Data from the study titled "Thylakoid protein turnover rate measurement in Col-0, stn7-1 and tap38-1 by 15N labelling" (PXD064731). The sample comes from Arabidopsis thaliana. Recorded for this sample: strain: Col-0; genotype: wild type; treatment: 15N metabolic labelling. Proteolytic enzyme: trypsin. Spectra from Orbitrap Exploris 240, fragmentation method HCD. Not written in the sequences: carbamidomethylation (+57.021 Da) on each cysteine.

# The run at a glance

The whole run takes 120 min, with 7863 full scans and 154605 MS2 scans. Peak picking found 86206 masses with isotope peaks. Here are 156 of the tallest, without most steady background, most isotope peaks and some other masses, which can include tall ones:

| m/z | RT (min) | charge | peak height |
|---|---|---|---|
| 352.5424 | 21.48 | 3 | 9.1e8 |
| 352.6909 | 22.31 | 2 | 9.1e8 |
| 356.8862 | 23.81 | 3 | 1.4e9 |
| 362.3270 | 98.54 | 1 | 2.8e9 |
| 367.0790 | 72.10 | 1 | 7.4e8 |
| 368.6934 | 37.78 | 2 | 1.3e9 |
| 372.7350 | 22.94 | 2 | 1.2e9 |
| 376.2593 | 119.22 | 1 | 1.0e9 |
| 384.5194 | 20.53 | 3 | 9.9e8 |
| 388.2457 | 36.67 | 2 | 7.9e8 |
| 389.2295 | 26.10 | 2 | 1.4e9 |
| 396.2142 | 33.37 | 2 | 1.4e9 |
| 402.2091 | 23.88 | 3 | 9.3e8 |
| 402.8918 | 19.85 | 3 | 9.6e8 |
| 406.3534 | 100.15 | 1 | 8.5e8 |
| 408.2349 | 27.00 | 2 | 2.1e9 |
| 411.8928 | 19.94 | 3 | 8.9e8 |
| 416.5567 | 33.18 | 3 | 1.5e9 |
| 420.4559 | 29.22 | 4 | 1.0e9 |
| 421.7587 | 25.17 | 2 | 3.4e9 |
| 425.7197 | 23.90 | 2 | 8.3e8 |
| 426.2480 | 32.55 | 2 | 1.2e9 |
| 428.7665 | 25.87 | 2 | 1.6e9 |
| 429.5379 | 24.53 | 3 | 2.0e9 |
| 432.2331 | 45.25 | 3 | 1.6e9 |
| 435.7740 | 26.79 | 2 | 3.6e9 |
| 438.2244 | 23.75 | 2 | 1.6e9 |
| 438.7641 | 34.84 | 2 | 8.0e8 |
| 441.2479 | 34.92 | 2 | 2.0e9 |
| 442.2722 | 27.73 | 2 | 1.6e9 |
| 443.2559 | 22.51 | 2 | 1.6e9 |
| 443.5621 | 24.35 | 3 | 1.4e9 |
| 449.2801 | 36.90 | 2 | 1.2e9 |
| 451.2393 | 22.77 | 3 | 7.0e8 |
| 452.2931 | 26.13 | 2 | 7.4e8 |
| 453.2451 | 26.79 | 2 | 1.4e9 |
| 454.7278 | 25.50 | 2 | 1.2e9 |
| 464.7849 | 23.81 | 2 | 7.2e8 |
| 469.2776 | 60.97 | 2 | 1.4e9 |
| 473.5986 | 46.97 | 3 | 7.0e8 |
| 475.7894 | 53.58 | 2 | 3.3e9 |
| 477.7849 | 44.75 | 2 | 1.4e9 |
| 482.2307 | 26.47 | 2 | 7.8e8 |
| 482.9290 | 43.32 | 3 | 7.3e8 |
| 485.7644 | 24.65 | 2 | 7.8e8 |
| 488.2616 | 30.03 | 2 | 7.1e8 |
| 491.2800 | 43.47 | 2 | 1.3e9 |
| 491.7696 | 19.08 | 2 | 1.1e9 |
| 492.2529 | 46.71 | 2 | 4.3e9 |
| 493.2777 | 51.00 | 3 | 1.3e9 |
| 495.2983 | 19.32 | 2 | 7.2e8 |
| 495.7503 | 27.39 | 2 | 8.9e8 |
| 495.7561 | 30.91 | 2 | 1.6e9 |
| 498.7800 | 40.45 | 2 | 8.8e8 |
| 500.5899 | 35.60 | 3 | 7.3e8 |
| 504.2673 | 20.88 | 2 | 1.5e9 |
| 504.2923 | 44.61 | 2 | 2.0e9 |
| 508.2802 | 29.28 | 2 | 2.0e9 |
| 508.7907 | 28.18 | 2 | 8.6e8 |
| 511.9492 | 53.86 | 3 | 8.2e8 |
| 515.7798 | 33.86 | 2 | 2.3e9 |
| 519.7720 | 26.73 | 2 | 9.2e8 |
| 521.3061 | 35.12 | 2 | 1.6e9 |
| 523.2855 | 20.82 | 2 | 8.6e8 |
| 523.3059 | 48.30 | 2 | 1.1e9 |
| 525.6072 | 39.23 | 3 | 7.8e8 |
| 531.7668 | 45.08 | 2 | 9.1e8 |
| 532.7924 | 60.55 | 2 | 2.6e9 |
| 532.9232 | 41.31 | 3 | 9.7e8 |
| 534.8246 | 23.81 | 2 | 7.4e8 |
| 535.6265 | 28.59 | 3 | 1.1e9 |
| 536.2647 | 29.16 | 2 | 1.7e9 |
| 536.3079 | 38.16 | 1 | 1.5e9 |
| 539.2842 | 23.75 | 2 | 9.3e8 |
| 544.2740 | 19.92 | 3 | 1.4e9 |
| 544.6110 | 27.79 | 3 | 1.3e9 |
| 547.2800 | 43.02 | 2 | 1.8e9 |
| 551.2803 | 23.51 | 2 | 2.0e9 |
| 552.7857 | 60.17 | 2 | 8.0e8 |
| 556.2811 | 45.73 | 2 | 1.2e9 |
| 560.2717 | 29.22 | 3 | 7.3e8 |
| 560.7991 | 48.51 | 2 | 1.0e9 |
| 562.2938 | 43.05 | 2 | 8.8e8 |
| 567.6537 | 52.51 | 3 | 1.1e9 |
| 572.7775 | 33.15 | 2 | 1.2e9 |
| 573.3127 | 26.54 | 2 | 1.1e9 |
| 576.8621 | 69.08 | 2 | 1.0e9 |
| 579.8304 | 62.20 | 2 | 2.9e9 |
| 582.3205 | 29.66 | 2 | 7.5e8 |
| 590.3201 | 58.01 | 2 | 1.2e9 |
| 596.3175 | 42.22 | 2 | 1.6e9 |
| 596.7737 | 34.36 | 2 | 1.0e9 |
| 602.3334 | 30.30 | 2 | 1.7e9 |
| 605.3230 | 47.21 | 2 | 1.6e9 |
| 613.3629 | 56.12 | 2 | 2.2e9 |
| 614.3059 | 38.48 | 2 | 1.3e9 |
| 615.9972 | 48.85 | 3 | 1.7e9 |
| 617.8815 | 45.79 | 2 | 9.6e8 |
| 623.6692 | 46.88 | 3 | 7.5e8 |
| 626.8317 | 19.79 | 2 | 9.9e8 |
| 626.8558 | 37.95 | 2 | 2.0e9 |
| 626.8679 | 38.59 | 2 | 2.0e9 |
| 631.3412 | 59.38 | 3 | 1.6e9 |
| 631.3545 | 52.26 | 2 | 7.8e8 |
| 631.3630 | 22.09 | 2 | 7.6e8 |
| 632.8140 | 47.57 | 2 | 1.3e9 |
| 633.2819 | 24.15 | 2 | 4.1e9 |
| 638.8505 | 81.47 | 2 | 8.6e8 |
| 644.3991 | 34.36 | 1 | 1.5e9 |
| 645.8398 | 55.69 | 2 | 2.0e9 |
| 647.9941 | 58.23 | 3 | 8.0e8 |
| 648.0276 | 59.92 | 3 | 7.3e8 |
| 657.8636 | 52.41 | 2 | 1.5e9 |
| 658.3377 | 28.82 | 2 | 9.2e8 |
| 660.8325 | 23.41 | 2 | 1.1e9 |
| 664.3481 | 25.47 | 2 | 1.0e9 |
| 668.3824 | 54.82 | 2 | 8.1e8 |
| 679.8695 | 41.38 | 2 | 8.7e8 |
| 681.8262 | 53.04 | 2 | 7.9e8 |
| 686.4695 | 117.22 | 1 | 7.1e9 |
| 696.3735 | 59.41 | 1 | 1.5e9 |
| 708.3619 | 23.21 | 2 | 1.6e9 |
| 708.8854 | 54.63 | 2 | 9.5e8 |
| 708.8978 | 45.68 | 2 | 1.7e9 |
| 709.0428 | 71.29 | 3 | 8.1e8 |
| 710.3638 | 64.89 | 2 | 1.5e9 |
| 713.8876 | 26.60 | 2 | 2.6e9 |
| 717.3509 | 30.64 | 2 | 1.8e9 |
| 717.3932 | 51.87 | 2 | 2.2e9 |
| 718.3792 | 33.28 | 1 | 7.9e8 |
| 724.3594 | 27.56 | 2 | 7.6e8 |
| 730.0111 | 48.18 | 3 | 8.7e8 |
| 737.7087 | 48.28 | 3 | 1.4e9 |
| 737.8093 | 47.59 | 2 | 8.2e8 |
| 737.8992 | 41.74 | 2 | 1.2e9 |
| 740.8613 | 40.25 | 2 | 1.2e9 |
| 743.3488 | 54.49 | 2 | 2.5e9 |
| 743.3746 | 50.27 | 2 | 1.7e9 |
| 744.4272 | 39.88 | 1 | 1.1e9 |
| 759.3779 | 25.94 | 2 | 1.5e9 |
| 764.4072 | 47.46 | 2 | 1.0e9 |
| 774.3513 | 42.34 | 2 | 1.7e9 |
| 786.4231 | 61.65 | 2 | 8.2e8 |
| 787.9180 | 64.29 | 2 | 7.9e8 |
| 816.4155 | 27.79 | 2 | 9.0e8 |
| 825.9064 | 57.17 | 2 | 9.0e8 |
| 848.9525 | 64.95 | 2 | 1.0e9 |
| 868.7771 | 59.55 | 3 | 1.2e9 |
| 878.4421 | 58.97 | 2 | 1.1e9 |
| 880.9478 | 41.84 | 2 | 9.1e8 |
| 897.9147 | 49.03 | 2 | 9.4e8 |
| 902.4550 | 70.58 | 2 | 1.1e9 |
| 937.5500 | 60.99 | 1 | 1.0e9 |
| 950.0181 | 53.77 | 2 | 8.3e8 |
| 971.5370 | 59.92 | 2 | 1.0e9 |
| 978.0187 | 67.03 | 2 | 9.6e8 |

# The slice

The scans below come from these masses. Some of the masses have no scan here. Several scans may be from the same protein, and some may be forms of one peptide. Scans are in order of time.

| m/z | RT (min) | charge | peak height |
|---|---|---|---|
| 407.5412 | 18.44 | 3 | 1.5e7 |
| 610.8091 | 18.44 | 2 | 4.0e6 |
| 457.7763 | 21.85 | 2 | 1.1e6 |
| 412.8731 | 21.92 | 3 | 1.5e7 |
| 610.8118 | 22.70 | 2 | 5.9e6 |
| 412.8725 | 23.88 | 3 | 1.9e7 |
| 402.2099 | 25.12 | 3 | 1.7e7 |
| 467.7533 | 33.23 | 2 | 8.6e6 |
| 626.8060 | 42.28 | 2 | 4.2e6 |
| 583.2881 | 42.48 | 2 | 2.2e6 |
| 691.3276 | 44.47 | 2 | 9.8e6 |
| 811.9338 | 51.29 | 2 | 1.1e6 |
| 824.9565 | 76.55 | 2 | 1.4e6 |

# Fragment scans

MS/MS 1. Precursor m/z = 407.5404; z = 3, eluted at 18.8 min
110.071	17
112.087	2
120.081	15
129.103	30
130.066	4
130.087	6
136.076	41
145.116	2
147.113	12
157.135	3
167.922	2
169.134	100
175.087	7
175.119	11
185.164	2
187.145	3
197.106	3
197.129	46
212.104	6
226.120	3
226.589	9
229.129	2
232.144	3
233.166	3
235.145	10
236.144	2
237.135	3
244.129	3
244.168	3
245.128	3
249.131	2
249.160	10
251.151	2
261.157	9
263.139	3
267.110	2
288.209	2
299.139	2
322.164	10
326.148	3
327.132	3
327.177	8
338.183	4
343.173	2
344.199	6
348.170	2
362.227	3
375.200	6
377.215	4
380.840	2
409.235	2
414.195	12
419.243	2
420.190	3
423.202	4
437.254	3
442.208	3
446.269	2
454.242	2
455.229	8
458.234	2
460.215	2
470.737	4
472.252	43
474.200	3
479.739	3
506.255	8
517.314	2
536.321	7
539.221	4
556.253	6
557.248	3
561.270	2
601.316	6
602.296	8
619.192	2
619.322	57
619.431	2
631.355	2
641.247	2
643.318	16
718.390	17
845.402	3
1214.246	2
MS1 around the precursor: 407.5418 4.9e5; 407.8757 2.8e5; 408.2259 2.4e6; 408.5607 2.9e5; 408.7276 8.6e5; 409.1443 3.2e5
Sequences that fit:
* VYLW[Oxidation]HETTR, fairly high
From: Photosystem I iron-sulfur center (psaC, P62090)
Peak identities: 175.119 (y1 +R); 377.215 (y3 +TT); 506.255 (y4 +E); 643.318 (y5 +H); 322.164 (y5^2); 845.402 (y6 +W[Oxidation]); 423.202 (y6^2); 479.739 (y7^2 +L); 561.270 (y8^2 +Y); 263.139 (b2 +VY); 414.195 (y6-18^2); 470.737 (y7-18^2); 245.128 (b2-18); 235.145 (a2); 110.071 (imm. H); 112.087 (imm. R-17); 136.076 (imm. Y)

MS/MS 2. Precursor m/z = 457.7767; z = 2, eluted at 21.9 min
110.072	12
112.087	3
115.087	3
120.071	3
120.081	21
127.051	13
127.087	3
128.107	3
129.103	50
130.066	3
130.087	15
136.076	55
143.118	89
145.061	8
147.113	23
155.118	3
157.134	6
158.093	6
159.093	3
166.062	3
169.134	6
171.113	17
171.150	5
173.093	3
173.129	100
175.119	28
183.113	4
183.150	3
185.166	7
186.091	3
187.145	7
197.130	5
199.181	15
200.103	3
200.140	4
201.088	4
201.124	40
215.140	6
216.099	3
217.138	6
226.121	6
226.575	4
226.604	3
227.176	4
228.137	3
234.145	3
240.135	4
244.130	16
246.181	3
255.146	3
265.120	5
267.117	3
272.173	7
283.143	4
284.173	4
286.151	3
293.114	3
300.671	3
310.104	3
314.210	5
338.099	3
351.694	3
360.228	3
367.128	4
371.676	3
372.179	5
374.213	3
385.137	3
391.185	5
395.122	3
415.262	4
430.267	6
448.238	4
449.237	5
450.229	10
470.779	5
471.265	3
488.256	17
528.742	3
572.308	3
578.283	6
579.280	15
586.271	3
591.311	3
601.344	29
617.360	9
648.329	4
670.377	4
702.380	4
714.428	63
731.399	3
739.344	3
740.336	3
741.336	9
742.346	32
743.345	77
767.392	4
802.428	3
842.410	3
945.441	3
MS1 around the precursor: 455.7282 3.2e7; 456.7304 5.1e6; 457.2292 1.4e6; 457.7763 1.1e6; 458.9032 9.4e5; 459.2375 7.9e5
Sequences that fit:
* TVLLNAQR, medium
From: AtTam37 zinc finger domain-containing protein (Q9FN40), if the peptide is right
Peak identities: 175.119 (y1 +R); 374.213 (y3 +AQ); 488.256 (y4 +N); 601.344 (y5 +L); 714.428 (y6 +L); 201.124 (b2 +TV); 314.210 (b3 +L); 158.093 (y1-17); 286.151 (y2-17); 183.113 (b2-18); 173.129 (a2); 112.087 (imm. R-17)

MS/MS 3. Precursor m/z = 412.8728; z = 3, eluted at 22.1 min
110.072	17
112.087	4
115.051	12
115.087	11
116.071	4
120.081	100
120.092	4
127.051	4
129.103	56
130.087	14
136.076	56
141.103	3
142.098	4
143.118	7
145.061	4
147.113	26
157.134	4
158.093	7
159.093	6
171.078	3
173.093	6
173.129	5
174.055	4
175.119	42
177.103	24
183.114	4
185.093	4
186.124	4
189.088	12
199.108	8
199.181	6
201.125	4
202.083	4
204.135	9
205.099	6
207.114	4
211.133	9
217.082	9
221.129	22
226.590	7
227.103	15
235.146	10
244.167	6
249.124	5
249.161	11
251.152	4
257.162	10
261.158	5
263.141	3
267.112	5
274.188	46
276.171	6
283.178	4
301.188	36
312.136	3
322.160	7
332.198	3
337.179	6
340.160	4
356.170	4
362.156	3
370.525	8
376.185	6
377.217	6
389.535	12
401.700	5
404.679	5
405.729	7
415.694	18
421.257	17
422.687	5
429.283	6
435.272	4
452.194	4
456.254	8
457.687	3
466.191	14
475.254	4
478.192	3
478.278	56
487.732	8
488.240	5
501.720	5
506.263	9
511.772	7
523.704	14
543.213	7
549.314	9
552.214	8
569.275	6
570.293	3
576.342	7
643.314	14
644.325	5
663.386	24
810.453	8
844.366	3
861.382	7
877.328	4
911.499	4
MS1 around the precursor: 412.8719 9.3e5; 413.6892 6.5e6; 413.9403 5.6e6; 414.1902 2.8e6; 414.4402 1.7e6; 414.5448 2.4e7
Compared with scan 1, the neutral mass is about 16.00 Da heavier. Recurring here: scan 1's b2, y1, y3, y4, y5 and y5^2. Shifted by that mass, divided by the ion's charge: that scan's y6 to 861.382, y7^2 to 487.732, y8^2 to 569.275.
Sequences that fit:
* VYLW[Dioxidation]HETTR, medium
From: Photosystem I iron-sulfur center (psaC, P62090), if the peptide is right
Peak identities: 175.119 (y1 +R); 276.171 (y2 +T); 377.217 (y3 +T); 506.263 (y4 +E); 643.314 (y5 +H); 322.160 (y5^2); 861.382 (y6 +W[Dioxidation]); 487.732 (y7^2 +L); 569.275 (y8^2 +Y); 263.141 (b2 +VY); 158.093 (y1-17); 488.240 (y4-18); 844.366 (y6-17); 422.687 (y6-17^2); 235.146 (a2); 110.072 (imm. H); 112.087 (imm. R-17); 136.076 (imm. Y); 159.093 (imm. W)

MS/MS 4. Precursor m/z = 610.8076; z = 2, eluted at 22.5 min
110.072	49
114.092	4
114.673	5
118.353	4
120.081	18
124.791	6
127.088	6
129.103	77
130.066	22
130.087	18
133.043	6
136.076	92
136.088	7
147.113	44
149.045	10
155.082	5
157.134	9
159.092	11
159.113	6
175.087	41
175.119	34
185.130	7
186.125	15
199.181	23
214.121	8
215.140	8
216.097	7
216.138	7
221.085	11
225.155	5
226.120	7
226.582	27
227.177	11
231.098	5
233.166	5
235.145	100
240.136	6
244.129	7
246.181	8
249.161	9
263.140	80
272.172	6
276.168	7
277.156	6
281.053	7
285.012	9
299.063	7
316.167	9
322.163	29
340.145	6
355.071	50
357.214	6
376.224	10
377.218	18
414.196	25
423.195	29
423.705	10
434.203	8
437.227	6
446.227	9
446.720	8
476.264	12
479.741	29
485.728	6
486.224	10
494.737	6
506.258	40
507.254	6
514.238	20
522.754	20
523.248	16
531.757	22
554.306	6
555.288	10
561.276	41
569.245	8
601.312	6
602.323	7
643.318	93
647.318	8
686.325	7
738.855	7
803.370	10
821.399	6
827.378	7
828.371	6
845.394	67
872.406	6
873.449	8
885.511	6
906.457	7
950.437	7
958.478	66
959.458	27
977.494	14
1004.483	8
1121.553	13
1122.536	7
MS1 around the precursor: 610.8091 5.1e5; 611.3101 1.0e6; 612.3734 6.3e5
The same neutral mass as scan 1, at another charge, but 4 min later. Shared peaks include scan 1's y3, y4, y5, y5^2, y6, y6^2, y7^2 and y8^2.
Sequences that fit:
* VYLW[Oxidation]HETTR, medium
From: Photosystem I iron-sulfur center (psaC, P62090), if the peptide is right
Peak identities: 175.119 (y1 +R); 276.168 (y2 +T); 377.218 (y3 +T); 506.258 (y4 +E); 643.318 (y5 +H); 322.163 (y5^2); 845.394 (y6 +W[Oxidation]); 423.195 (y6^2); 958.478 (y7 +L); 479.741 (y7^2); 1121.553 (y8 +Y); 561.276 (y8^2); 263.140 (b2 +VY); 376.224 (b3 +L); 827.378 (y6-18); 828.371 (y6-17); 414.196 (y6-18^2); 235.145 (a2); 231.098 (int ET); 249.161 (int YL-28); 277.156 (int YL); 316.167 (int LW[Oxidation]); 110.072 (imm. H); 136.076 (imm. Y); 159.092 (imm. W)

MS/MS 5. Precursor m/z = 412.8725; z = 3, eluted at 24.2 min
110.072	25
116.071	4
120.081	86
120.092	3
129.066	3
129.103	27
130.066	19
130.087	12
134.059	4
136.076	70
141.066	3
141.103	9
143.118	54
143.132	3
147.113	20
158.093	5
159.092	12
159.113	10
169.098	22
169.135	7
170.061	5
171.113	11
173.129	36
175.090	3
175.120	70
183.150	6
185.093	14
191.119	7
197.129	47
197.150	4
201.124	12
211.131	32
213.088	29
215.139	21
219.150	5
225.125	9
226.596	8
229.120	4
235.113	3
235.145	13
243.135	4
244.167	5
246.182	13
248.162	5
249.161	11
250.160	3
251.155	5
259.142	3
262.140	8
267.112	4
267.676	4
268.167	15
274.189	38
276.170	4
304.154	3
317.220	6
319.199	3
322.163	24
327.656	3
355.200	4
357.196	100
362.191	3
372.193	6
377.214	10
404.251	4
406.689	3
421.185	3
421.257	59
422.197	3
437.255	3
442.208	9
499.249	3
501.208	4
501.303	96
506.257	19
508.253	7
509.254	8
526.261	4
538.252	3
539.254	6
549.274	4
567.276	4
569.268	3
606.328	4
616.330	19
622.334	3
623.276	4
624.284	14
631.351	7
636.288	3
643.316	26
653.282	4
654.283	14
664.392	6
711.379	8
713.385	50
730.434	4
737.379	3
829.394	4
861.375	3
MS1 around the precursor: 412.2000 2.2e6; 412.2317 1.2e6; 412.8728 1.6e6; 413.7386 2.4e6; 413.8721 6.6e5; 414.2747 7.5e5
Against scan 1, the neutral mass is about 16.00 Da heavier. Recurring here: scan 1's y1, y3, y4, y5 and y5^2. Moved by the same mass, divided by the ion's charge: scan 1's y8^2 to 569.268.
Sequences that fit:
* VYLW[Dioxidation]HETTR, low
From: Photosystem I iron-sulfur center (psaC, P62090), if the peptide is right
Peak identities: 175.120 (y1 +R); 276.170 (y2 +T); 377.214 (y3 +T); 506.257 (y4 +E); 643.316 (y5 +H); 322.163 (y5^2); 861.375 (y6 +W[Dioxidation]); 569.268 (y8^2 +YL); 158.093 (y1-17); 259.142 (y2-17); 422.197 (y6-18^2); 235.145 (a2); 110.072 (imm. H); 136.076 (imm. Y); 159.092 (imm. W)

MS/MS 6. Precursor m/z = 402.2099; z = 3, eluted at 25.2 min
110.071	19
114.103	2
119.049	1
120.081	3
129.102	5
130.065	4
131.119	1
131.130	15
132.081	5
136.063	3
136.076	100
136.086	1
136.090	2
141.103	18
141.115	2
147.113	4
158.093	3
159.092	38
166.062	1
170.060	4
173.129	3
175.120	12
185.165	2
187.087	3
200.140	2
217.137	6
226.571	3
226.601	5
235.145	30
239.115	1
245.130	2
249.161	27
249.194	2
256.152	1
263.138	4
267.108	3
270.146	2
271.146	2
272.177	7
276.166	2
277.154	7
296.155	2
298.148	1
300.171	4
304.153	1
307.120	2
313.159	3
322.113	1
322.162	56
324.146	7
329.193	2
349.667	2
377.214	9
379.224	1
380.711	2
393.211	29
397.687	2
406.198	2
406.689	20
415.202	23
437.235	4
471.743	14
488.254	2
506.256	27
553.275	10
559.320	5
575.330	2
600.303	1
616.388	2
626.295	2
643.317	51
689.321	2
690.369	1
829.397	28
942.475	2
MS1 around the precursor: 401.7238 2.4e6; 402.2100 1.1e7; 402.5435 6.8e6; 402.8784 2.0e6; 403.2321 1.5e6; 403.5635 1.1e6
Compared with scan 1, this peptide measures about 15.99 Da lighter. Recurring here: scan 1's b2, y1, y3, y4, y5 and y5^2. Moved by the same mass, divided by the ion's charge: scan 1's y6 to 829.397, y6^2 to 415.202, y7^2 to 471.743, y8^2 to 553.275.
Sequences that fit:
* VYLWHETTR, high
From: Photosystem I iron-sulfur center (psaC, P62090)
Peak identities: 175.120 (y1 +R); 276.166 (y2 +T); 377.214 (y3 +T); 506.256 (y4 +E); 643.317 (y5 +H); 322.162 (y5^2); 829.397 (y6 +W); 415.202 (y6^2); 942.475 (y7 +L); 471.743 (y7^2); 553.275 (y8^2 +Y); 263.138 (b2 +VY); 158.093 (y1-17); 626.295 (y5-17); 313.159 (y5-18^2); 406.198 (y6-18^2); 406.689 (y6-17^2); 245.130 (b2-18); 235.145 (a2); 239.115 (int HE-28); 249.161 (int YL-28); 267.108 (int HE); 272.177 (int LW-28); 277.154 (int YL); 300.171 (int LW); 324.146 (int WH); 110.071 (imm. H); 136.076 (imm. Y); 159.092 (imm. W)

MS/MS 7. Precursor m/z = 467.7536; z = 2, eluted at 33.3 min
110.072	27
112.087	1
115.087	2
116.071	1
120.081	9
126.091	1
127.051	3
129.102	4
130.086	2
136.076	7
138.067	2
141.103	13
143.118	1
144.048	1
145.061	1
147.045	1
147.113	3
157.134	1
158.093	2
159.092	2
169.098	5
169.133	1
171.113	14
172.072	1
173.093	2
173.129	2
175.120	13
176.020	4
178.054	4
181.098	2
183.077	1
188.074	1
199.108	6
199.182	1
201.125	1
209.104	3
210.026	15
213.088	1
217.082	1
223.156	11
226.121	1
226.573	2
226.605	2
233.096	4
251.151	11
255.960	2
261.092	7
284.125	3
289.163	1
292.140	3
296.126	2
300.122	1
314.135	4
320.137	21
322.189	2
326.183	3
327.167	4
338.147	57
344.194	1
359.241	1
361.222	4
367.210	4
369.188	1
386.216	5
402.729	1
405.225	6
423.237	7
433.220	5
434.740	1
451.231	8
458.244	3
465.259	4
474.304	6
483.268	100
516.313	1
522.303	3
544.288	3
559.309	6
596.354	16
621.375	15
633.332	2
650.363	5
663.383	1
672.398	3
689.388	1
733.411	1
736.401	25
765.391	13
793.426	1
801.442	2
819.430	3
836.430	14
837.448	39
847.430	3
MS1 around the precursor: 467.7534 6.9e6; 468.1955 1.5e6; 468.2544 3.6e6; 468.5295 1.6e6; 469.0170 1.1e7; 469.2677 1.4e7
Sequences that fit:
* PTDFLSVR, high
From: Photosystem I iron-sulfur center (psaC, P62090)
Peak identities: 175.120 (y1 +R); 361.222 (y3 +SV); 474.304 (y4 +L); 621.375 (y5 +F); 736.401 (y6 +D); 837.448 (y7 +T); 199.108 (b2 +PT); 314.135 (b3 +D); 158.093 (y1-17); 344.194 (y3-17); 181.098 (b2-18); 296.126 (b3-18); 171.113 (a2); 112.087 (imm. R-17); 120.081 (imm. F)

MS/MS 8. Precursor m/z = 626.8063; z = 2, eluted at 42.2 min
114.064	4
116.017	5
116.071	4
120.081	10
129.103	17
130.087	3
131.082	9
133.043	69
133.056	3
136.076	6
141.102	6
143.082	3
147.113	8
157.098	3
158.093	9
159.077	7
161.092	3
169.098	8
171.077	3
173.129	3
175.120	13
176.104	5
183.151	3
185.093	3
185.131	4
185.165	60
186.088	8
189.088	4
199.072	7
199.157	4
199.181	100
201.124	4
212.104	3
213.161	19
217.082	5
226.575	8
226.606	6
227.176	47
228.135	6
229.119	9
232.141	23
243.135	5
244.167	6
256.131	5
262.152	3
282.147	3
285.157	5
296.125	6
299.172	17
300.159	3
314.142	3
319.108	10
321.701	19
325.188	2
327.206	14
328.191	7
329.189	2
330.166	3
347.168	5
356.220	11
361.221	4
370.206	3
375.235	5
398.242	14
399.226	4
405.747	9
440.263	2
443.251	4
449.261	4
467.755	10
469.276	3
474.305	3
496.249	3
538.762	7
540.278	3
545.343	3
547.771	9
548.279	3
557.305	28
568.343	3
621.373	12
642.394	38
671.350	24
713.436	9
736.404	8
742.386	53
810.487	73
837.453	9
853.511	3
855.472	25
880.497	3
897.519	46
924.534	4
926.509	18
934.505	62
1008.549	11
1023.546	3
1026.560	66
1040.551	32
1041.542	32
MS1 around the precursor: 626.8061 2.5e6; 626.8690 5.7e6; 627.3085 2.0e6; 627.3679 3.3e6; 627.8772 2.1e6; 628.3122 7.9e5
Compared with scan 7, the neutral mass is about 318.11 Da heavier. Shared peaks include that scan's y1, y3, y4, y5, y6 and y7.
Sequences that fit:
* SACPTDFLSVR, fairly high
From: Photosystem I iron-sulfur center (psaC, P62090)
Peak identities: 175.120 (y1 +R); 361.221 (y3 +SV); 474.305 (y4 +L); 621.373 (y5 +F); 736.404 (y6 +D); 837.453 (y7 +T); 934.505 (y8 +P); 467.755 (y8^2); 547.771 (y9^2 +C); 159.077 (b2 +SA); 319.108 (b3 +C); 158.093 (y1-17); 538.762 (y9-18^2); 131.082 (a2); 120.081 (imm. F); 133.043 (imm. C(cam))

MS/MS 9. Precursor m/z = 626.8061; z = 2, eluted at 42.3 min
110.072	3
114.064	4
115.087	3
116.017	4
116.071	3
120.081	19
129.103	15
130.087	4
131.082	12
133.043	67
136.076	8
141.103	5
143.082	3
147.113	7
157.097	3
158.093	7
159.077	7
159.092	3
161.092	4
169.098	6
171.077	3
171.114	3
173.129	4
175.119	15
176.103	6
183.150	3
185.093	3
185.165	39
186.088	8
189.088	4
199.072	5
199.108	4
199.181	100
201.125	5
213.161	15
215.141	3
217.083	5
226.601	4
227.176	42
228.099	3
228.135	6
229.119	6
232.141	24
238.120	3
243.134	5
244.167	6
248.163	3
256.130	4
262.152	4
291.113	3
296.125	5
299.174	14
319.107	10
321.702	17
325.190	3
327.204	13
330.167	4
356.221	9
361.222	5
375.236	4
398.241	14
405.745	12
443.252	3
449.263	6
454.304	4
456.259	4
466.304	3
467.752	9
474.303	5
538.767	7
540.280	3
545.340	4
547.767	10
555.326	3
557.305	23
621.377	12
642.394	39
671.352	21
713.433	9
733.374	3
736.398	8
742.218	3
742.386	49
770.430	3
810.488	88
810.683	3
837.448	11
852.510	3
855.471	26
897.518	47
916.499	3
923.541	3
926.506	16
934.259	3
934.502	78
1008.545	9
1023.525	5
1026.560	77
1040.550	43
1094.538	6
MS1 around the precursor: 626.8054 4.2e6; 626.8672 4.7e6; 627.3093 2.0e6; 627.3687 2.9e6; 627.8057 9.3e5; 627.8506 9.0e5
The same precursor as scan 8 and at about the same time. The peaks in common include that scan's y3, y4, y5, y6, y7, y8, y8^2 and y9^2.
Sequences that fit:
* SACPTDFLSVR, high
From: Photosystem I iron-sulfur center (psaC, P62090)
Peak identities: 175.119 (y1 +R); 361.222 (y3 +SV); 474.303 (y4 +L); 621.377 (y5 +F); 736.398 (y6 +D); 837.448 (y7 +T); 934.502 (y8 +P); 467.752 (y8^2); 1094.538 (y9 +C); 547.767 (y9^2); 159.077 (b2 +SA); 319.107 (b3 +C); 158.093 (y1-17); 916.499 (y8-18); 538.767 (y9-18^2); 131.082 (a2); 291.113 (a3); 120.081 (imm. F); 133.043 (imm. C(cam))

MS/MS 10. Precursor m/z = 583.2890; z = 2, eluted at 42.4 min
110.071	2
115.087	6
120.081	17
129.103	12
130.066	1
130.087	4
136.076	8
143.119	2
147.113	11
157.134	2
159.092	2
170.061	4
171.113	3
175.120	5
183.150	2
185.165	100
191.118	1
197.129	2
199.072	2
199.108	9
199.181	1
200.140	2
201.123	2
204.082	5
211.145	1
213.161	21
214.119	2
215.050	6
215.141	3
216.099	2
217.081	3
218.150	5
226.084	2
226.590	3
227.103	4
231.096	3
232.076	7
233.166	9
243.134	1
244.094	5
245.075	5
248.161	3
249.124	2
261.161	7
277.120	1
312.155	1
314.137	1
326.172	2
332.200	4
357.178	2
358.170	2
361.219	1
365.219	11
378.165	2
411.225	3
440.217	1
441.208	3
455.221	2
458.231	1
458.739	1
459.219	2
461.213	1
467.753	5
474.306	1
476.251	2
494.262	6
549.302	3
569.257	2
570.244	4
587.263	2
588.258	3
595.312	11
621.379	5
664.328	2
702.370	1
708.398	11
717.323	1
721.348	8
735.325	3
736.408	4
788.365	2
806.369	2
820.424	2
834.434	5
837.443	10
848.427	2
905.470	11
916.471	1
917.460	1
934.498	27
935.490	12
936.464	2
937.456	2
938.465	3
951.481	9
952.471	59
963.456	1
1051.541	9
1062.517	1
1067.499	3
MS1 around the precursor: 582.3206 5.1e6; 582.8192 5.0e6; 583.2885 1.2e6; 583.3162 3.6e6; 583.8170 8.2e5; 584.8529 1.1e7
Against scan 9, the neutral mass is about 87.03 Da lighter. Shared peaks include that scan's y1, y3, y4, y5, y6, y7, y8 and y8^2. Moved by the same mass: that scan's b3 to 232.076 (b2 here).
Sequences that fit:
* ACPTDFLSVR, fairly high
From: Photosystem I iron-sulfur center (psaC, P62090)
Peak identities: 175.120 (y1 +R); 361.219 (y3 +SV); 474.306 (y4 +L); 621.379 (y5 +F); 736.408 (y6 +D); 837.443 (y7 +T); 934.498 (y8 +P); 467.753 (y8^2); 232.076 (b2 +AC); 820.424 (y7-17); 916.471 (y8-18); 917.460 (y8-17); 204.082 (a2); 120.081 (imm. F)

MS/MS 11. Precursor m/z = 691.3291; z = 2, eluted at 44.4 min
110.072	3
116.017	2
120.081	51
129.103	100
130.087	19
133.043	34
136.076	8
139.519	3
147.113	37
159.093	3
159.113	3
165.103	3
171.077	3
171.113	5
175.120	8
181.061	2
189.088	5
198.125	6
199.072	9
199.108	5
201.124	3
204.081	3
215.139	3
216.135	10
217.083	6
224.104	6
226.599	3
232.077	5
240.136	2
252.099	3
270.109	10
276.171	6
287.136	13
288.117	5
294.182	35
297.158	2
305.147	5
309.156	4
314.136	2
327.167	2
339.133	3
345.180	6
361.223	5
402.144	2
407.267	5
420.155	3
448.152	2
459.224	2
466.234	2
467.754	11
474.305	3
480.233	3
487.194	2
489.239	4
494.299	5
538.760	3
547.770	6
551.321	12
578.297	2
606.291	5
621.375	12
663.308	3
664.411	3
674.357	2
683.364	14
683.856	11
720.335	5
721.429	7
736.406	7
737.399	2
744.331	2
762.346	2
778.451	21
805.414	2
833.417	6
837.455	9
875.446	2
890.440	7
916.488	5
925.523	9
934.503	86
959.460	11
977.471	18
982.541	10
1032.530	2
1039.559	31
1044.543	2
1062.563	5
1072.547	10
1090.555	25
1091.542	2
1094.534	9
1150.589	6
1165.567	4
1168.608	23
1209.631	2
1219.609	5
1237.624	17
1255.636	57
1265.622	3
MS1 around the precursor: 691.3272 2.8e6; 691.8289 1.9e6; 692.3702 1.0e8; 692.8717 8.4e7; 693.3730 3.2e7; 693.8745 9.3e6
Relative to scan 8, this peptide measures about 129.05 Da heavier. The peaks in common include scan 8's y3, y4, y5, y6, y7, y8, y8^2 and y9^2. Moved by the same mass: scan 8's b2 to 288.117 (b3 here), b3 to 448.152 (b4 here).
Sequences that fit:
* ESACPTDFLSVR, high
From: Photosystem I iron-sulfur center (psaC, P62090)
Peak identities: 175.120 (y1 +R); 361.223 (y3 +SV); 474.305 (y4 +L); 621.375 (y5 +F); 736.406 (y6 +D); 837.455 (y7 +T); 934.503 (y8 +P); 467.754 (y8^2); 1094.534 (y9 +C); 547.770 (y9^2); 1165.567 (y10 +A); 217.083 (b2 +ES); 288.117 (b3 +A); 448.152 (b4 +C); 916.488 (y8-18); 538.760 (y9-18^2); 199.072 (b2-18); 270.109 (b3-18); 189.088 (a2); 420.155 (a4); 314.136 (int PTD); 120.081 (imm. F); 133.043 (imm. C(cam))

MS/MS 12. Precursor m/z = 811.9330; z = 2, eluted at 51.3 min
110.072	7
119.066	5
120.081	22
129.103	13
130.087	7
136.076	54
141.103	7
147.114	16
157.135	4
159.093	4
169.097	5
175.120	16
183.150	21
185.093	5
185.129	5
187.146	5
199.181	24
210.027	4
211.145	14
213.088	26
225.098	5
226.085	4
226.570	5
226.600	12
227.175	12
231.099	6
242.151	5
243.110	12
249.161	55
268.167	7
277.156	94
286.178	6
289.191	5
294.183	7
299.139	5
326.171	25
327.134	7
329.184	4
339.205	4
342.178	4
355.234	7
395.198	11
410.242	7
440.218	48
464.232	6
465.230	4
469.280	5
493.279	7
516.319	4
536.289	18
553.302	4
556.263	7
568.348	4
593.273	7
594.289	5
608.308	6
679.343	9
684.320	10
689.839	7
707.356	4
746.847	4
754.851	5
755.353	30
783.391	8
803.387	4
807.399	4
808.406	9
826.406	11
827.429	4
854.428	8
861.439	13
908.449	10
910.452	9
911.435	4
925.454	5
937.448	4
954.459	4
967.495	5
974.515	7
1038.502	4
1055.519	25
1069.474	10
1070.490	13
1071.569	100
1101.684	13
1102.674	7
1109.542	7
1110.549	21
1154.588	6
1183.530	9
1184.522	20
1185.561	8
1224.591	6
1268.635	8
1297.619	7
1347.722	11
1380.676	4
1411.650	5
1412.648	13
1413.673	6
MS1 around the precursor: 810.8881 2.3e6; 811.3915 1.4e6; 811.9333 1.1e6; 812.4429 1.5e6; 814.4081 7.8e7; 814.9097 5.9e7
Sequences that fit:
* LIQNVTQFADAQFK, high
From: AtTam37 zinc finger domain-containing protein (Q9FN40)
Peak identities: 147.114 (y1 +K); 294.183 (y2 +F); 493.279 (y4 +AQ); 608.308 (y5 +D); 679.343 (y6 +A); 826.406 (y7 +F); 954.459 (y8 +Q); 1055.519 (y9 +T); 1154.588 (y10 +V); 1268.635 (y11 +N); 227.175 (b2 +LI); 355.234 (b3 +Q); 469.280 (b4 +N); 568.348 (b5 +V); 129.103 (y1-18); 130.087 (y1-17); 277.156 (y2-17); 808.406 (y7-18); 937.448 (y8-17); 1038.502 (y9-17); 689.839 (y12-18^2); 199.181 (a2); 329.184 (int VTQ); 342.178 (int QNV); 120.081 (imm. F)
Probable co-eluting peptide: LPDLNCTTIESAMR/2 at m/z 810.89, with 175.120 (y1); 211.145 (b2); 326.171 (b3); 464.232 (y4); 553.302 (b5); 593.273 (y5); 908.449 (y8)

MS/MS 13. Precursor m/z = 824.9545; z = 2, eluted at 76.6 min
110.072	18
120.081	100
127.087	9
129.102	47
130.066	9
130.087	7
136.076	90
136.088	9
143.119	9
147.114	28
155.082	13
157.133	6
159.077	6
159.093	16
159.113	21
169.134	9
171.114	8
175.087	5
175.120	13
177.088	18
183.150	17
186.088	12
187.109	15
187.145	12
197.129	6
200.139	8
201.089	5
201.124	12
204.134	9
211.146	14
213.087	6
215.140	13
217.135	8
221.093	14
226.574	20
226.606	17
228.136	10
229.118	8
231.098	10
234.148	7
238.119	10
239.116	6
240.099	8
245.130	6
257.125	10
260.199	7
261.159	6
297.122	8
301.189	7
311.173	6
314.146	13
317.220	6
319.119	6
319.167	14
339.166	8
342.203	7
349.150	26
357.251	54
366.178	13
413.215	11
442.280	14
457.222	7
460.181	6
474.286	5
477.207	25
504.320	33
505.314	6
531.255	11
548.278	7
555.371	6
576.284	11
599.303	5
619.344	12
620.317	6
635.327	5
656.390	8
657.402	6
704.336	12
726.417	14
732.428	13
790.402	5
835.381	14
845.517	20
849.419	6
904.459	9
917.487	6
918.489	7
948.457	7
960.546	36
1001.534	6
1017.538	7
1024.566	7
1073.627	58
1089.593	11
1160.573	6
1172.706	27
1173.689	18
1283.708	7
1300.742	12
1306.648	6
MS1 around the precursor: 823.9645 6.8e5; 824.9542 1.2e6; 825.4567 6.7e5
Sequences that fit:
* YGQQVIDILDFPIK, high
From: AtTam37 zinc finger domain-containing protein (Q9FN40)
Peak identities: 147.114 (y1 +K); 260.199 (y2 +I); 357.251 (y3 +P); 504.320 (y4 +F); 619.344 (y5 +D); 732.428 (y6 +L); 845.517 (y7 +I); 960.546 (y8 +D); 1073.627 (y9 +I); 1172.706 (y10 +V); 1300.742 (y11 +Q); 221.093 (b2 +YG); 349.150 (b3 +Q); 477.207 (b4 +Q); 576.284 (b5 +V); 917.487 (b8 +IDI); 129.102 (y1-18); 130.087 (y1-17); 1283.708 (y11-17); 460.181 (b4-17); 183.150 (int PI-28); 186.088 (int GQ); 200.139 (int QV-28); 201.124 (int ID-28); 211.146 (int PI); 217.135 (int FP-28); 228.136 (int QV); 229.118 (int ID); 245.130 (int FP); 257.125 (int QQ); 314.146 (int GQQ); 342.203 (int IDI); 413.215 (int GQQV); 120.081 (imm. F); 136.076 (imm. Y)

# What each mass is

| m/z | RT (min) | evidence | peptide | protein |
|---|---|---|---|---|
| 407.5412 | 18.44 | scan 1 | VYLW[Oxidation]HETTR | psaC |
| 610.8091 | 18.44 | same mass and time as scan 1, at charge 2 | VYLW[Oxidation]HETTR | psaC |
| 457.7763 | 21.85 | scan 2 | TVLLNAQR (uncertain) | AtTam37 zinc finger domain-containing protein (Q9FN40), if the peptide is right |
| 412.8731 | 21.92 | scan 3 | VYLW[Dioxidation]HETTR (uncertain) | psaC, if the peptide is right |
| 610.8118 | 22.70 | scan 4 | VYLW[Oxidation]HETTR (uncertain) | psaC, if the peptide is right |
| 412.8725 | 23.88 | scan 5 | VYLW[Dioxidation]HETTR (uncertain) | psaC, if the peptide is right |
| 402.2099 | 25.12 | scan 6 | VYLWHETTR | psaC |
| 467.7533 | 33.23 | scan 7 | PTDFLSVR | psaC |
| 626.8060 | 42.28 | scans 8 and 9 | SACPTDFLSVR | psaC |
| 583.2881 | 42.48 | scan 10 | ACPTDFLSVR | psaC |
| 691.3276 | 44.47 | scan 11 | ESACPTDFLSVR | psaC |
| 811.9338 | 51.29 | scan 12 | LIQNVTQFADAQFK | AtTam37 zinc finger domain-containing protein (Q9FN40) |
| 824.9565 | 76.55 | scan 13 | YGQQVIDILDFPIK | AtTam37 zinc finger domain-containing protein (Q9FN40) |

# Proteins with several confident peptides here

- Scans 1, 6, 7, 8, 9, 10 and 11: 5 peptides of Photosystem I iron-sulfur center (psaC, P62090). These scans cover residues 55-75 of its 81 residues. Scans 3, 4 and 5 may belong here too.
- Scans 12 and 13: 2 peptides of AtTam37 zinc finger domain-containing protein (Q9FN40). These scans cover residues 8-21 and 27-40 of its 475 residues. Scan 2 may belong here too.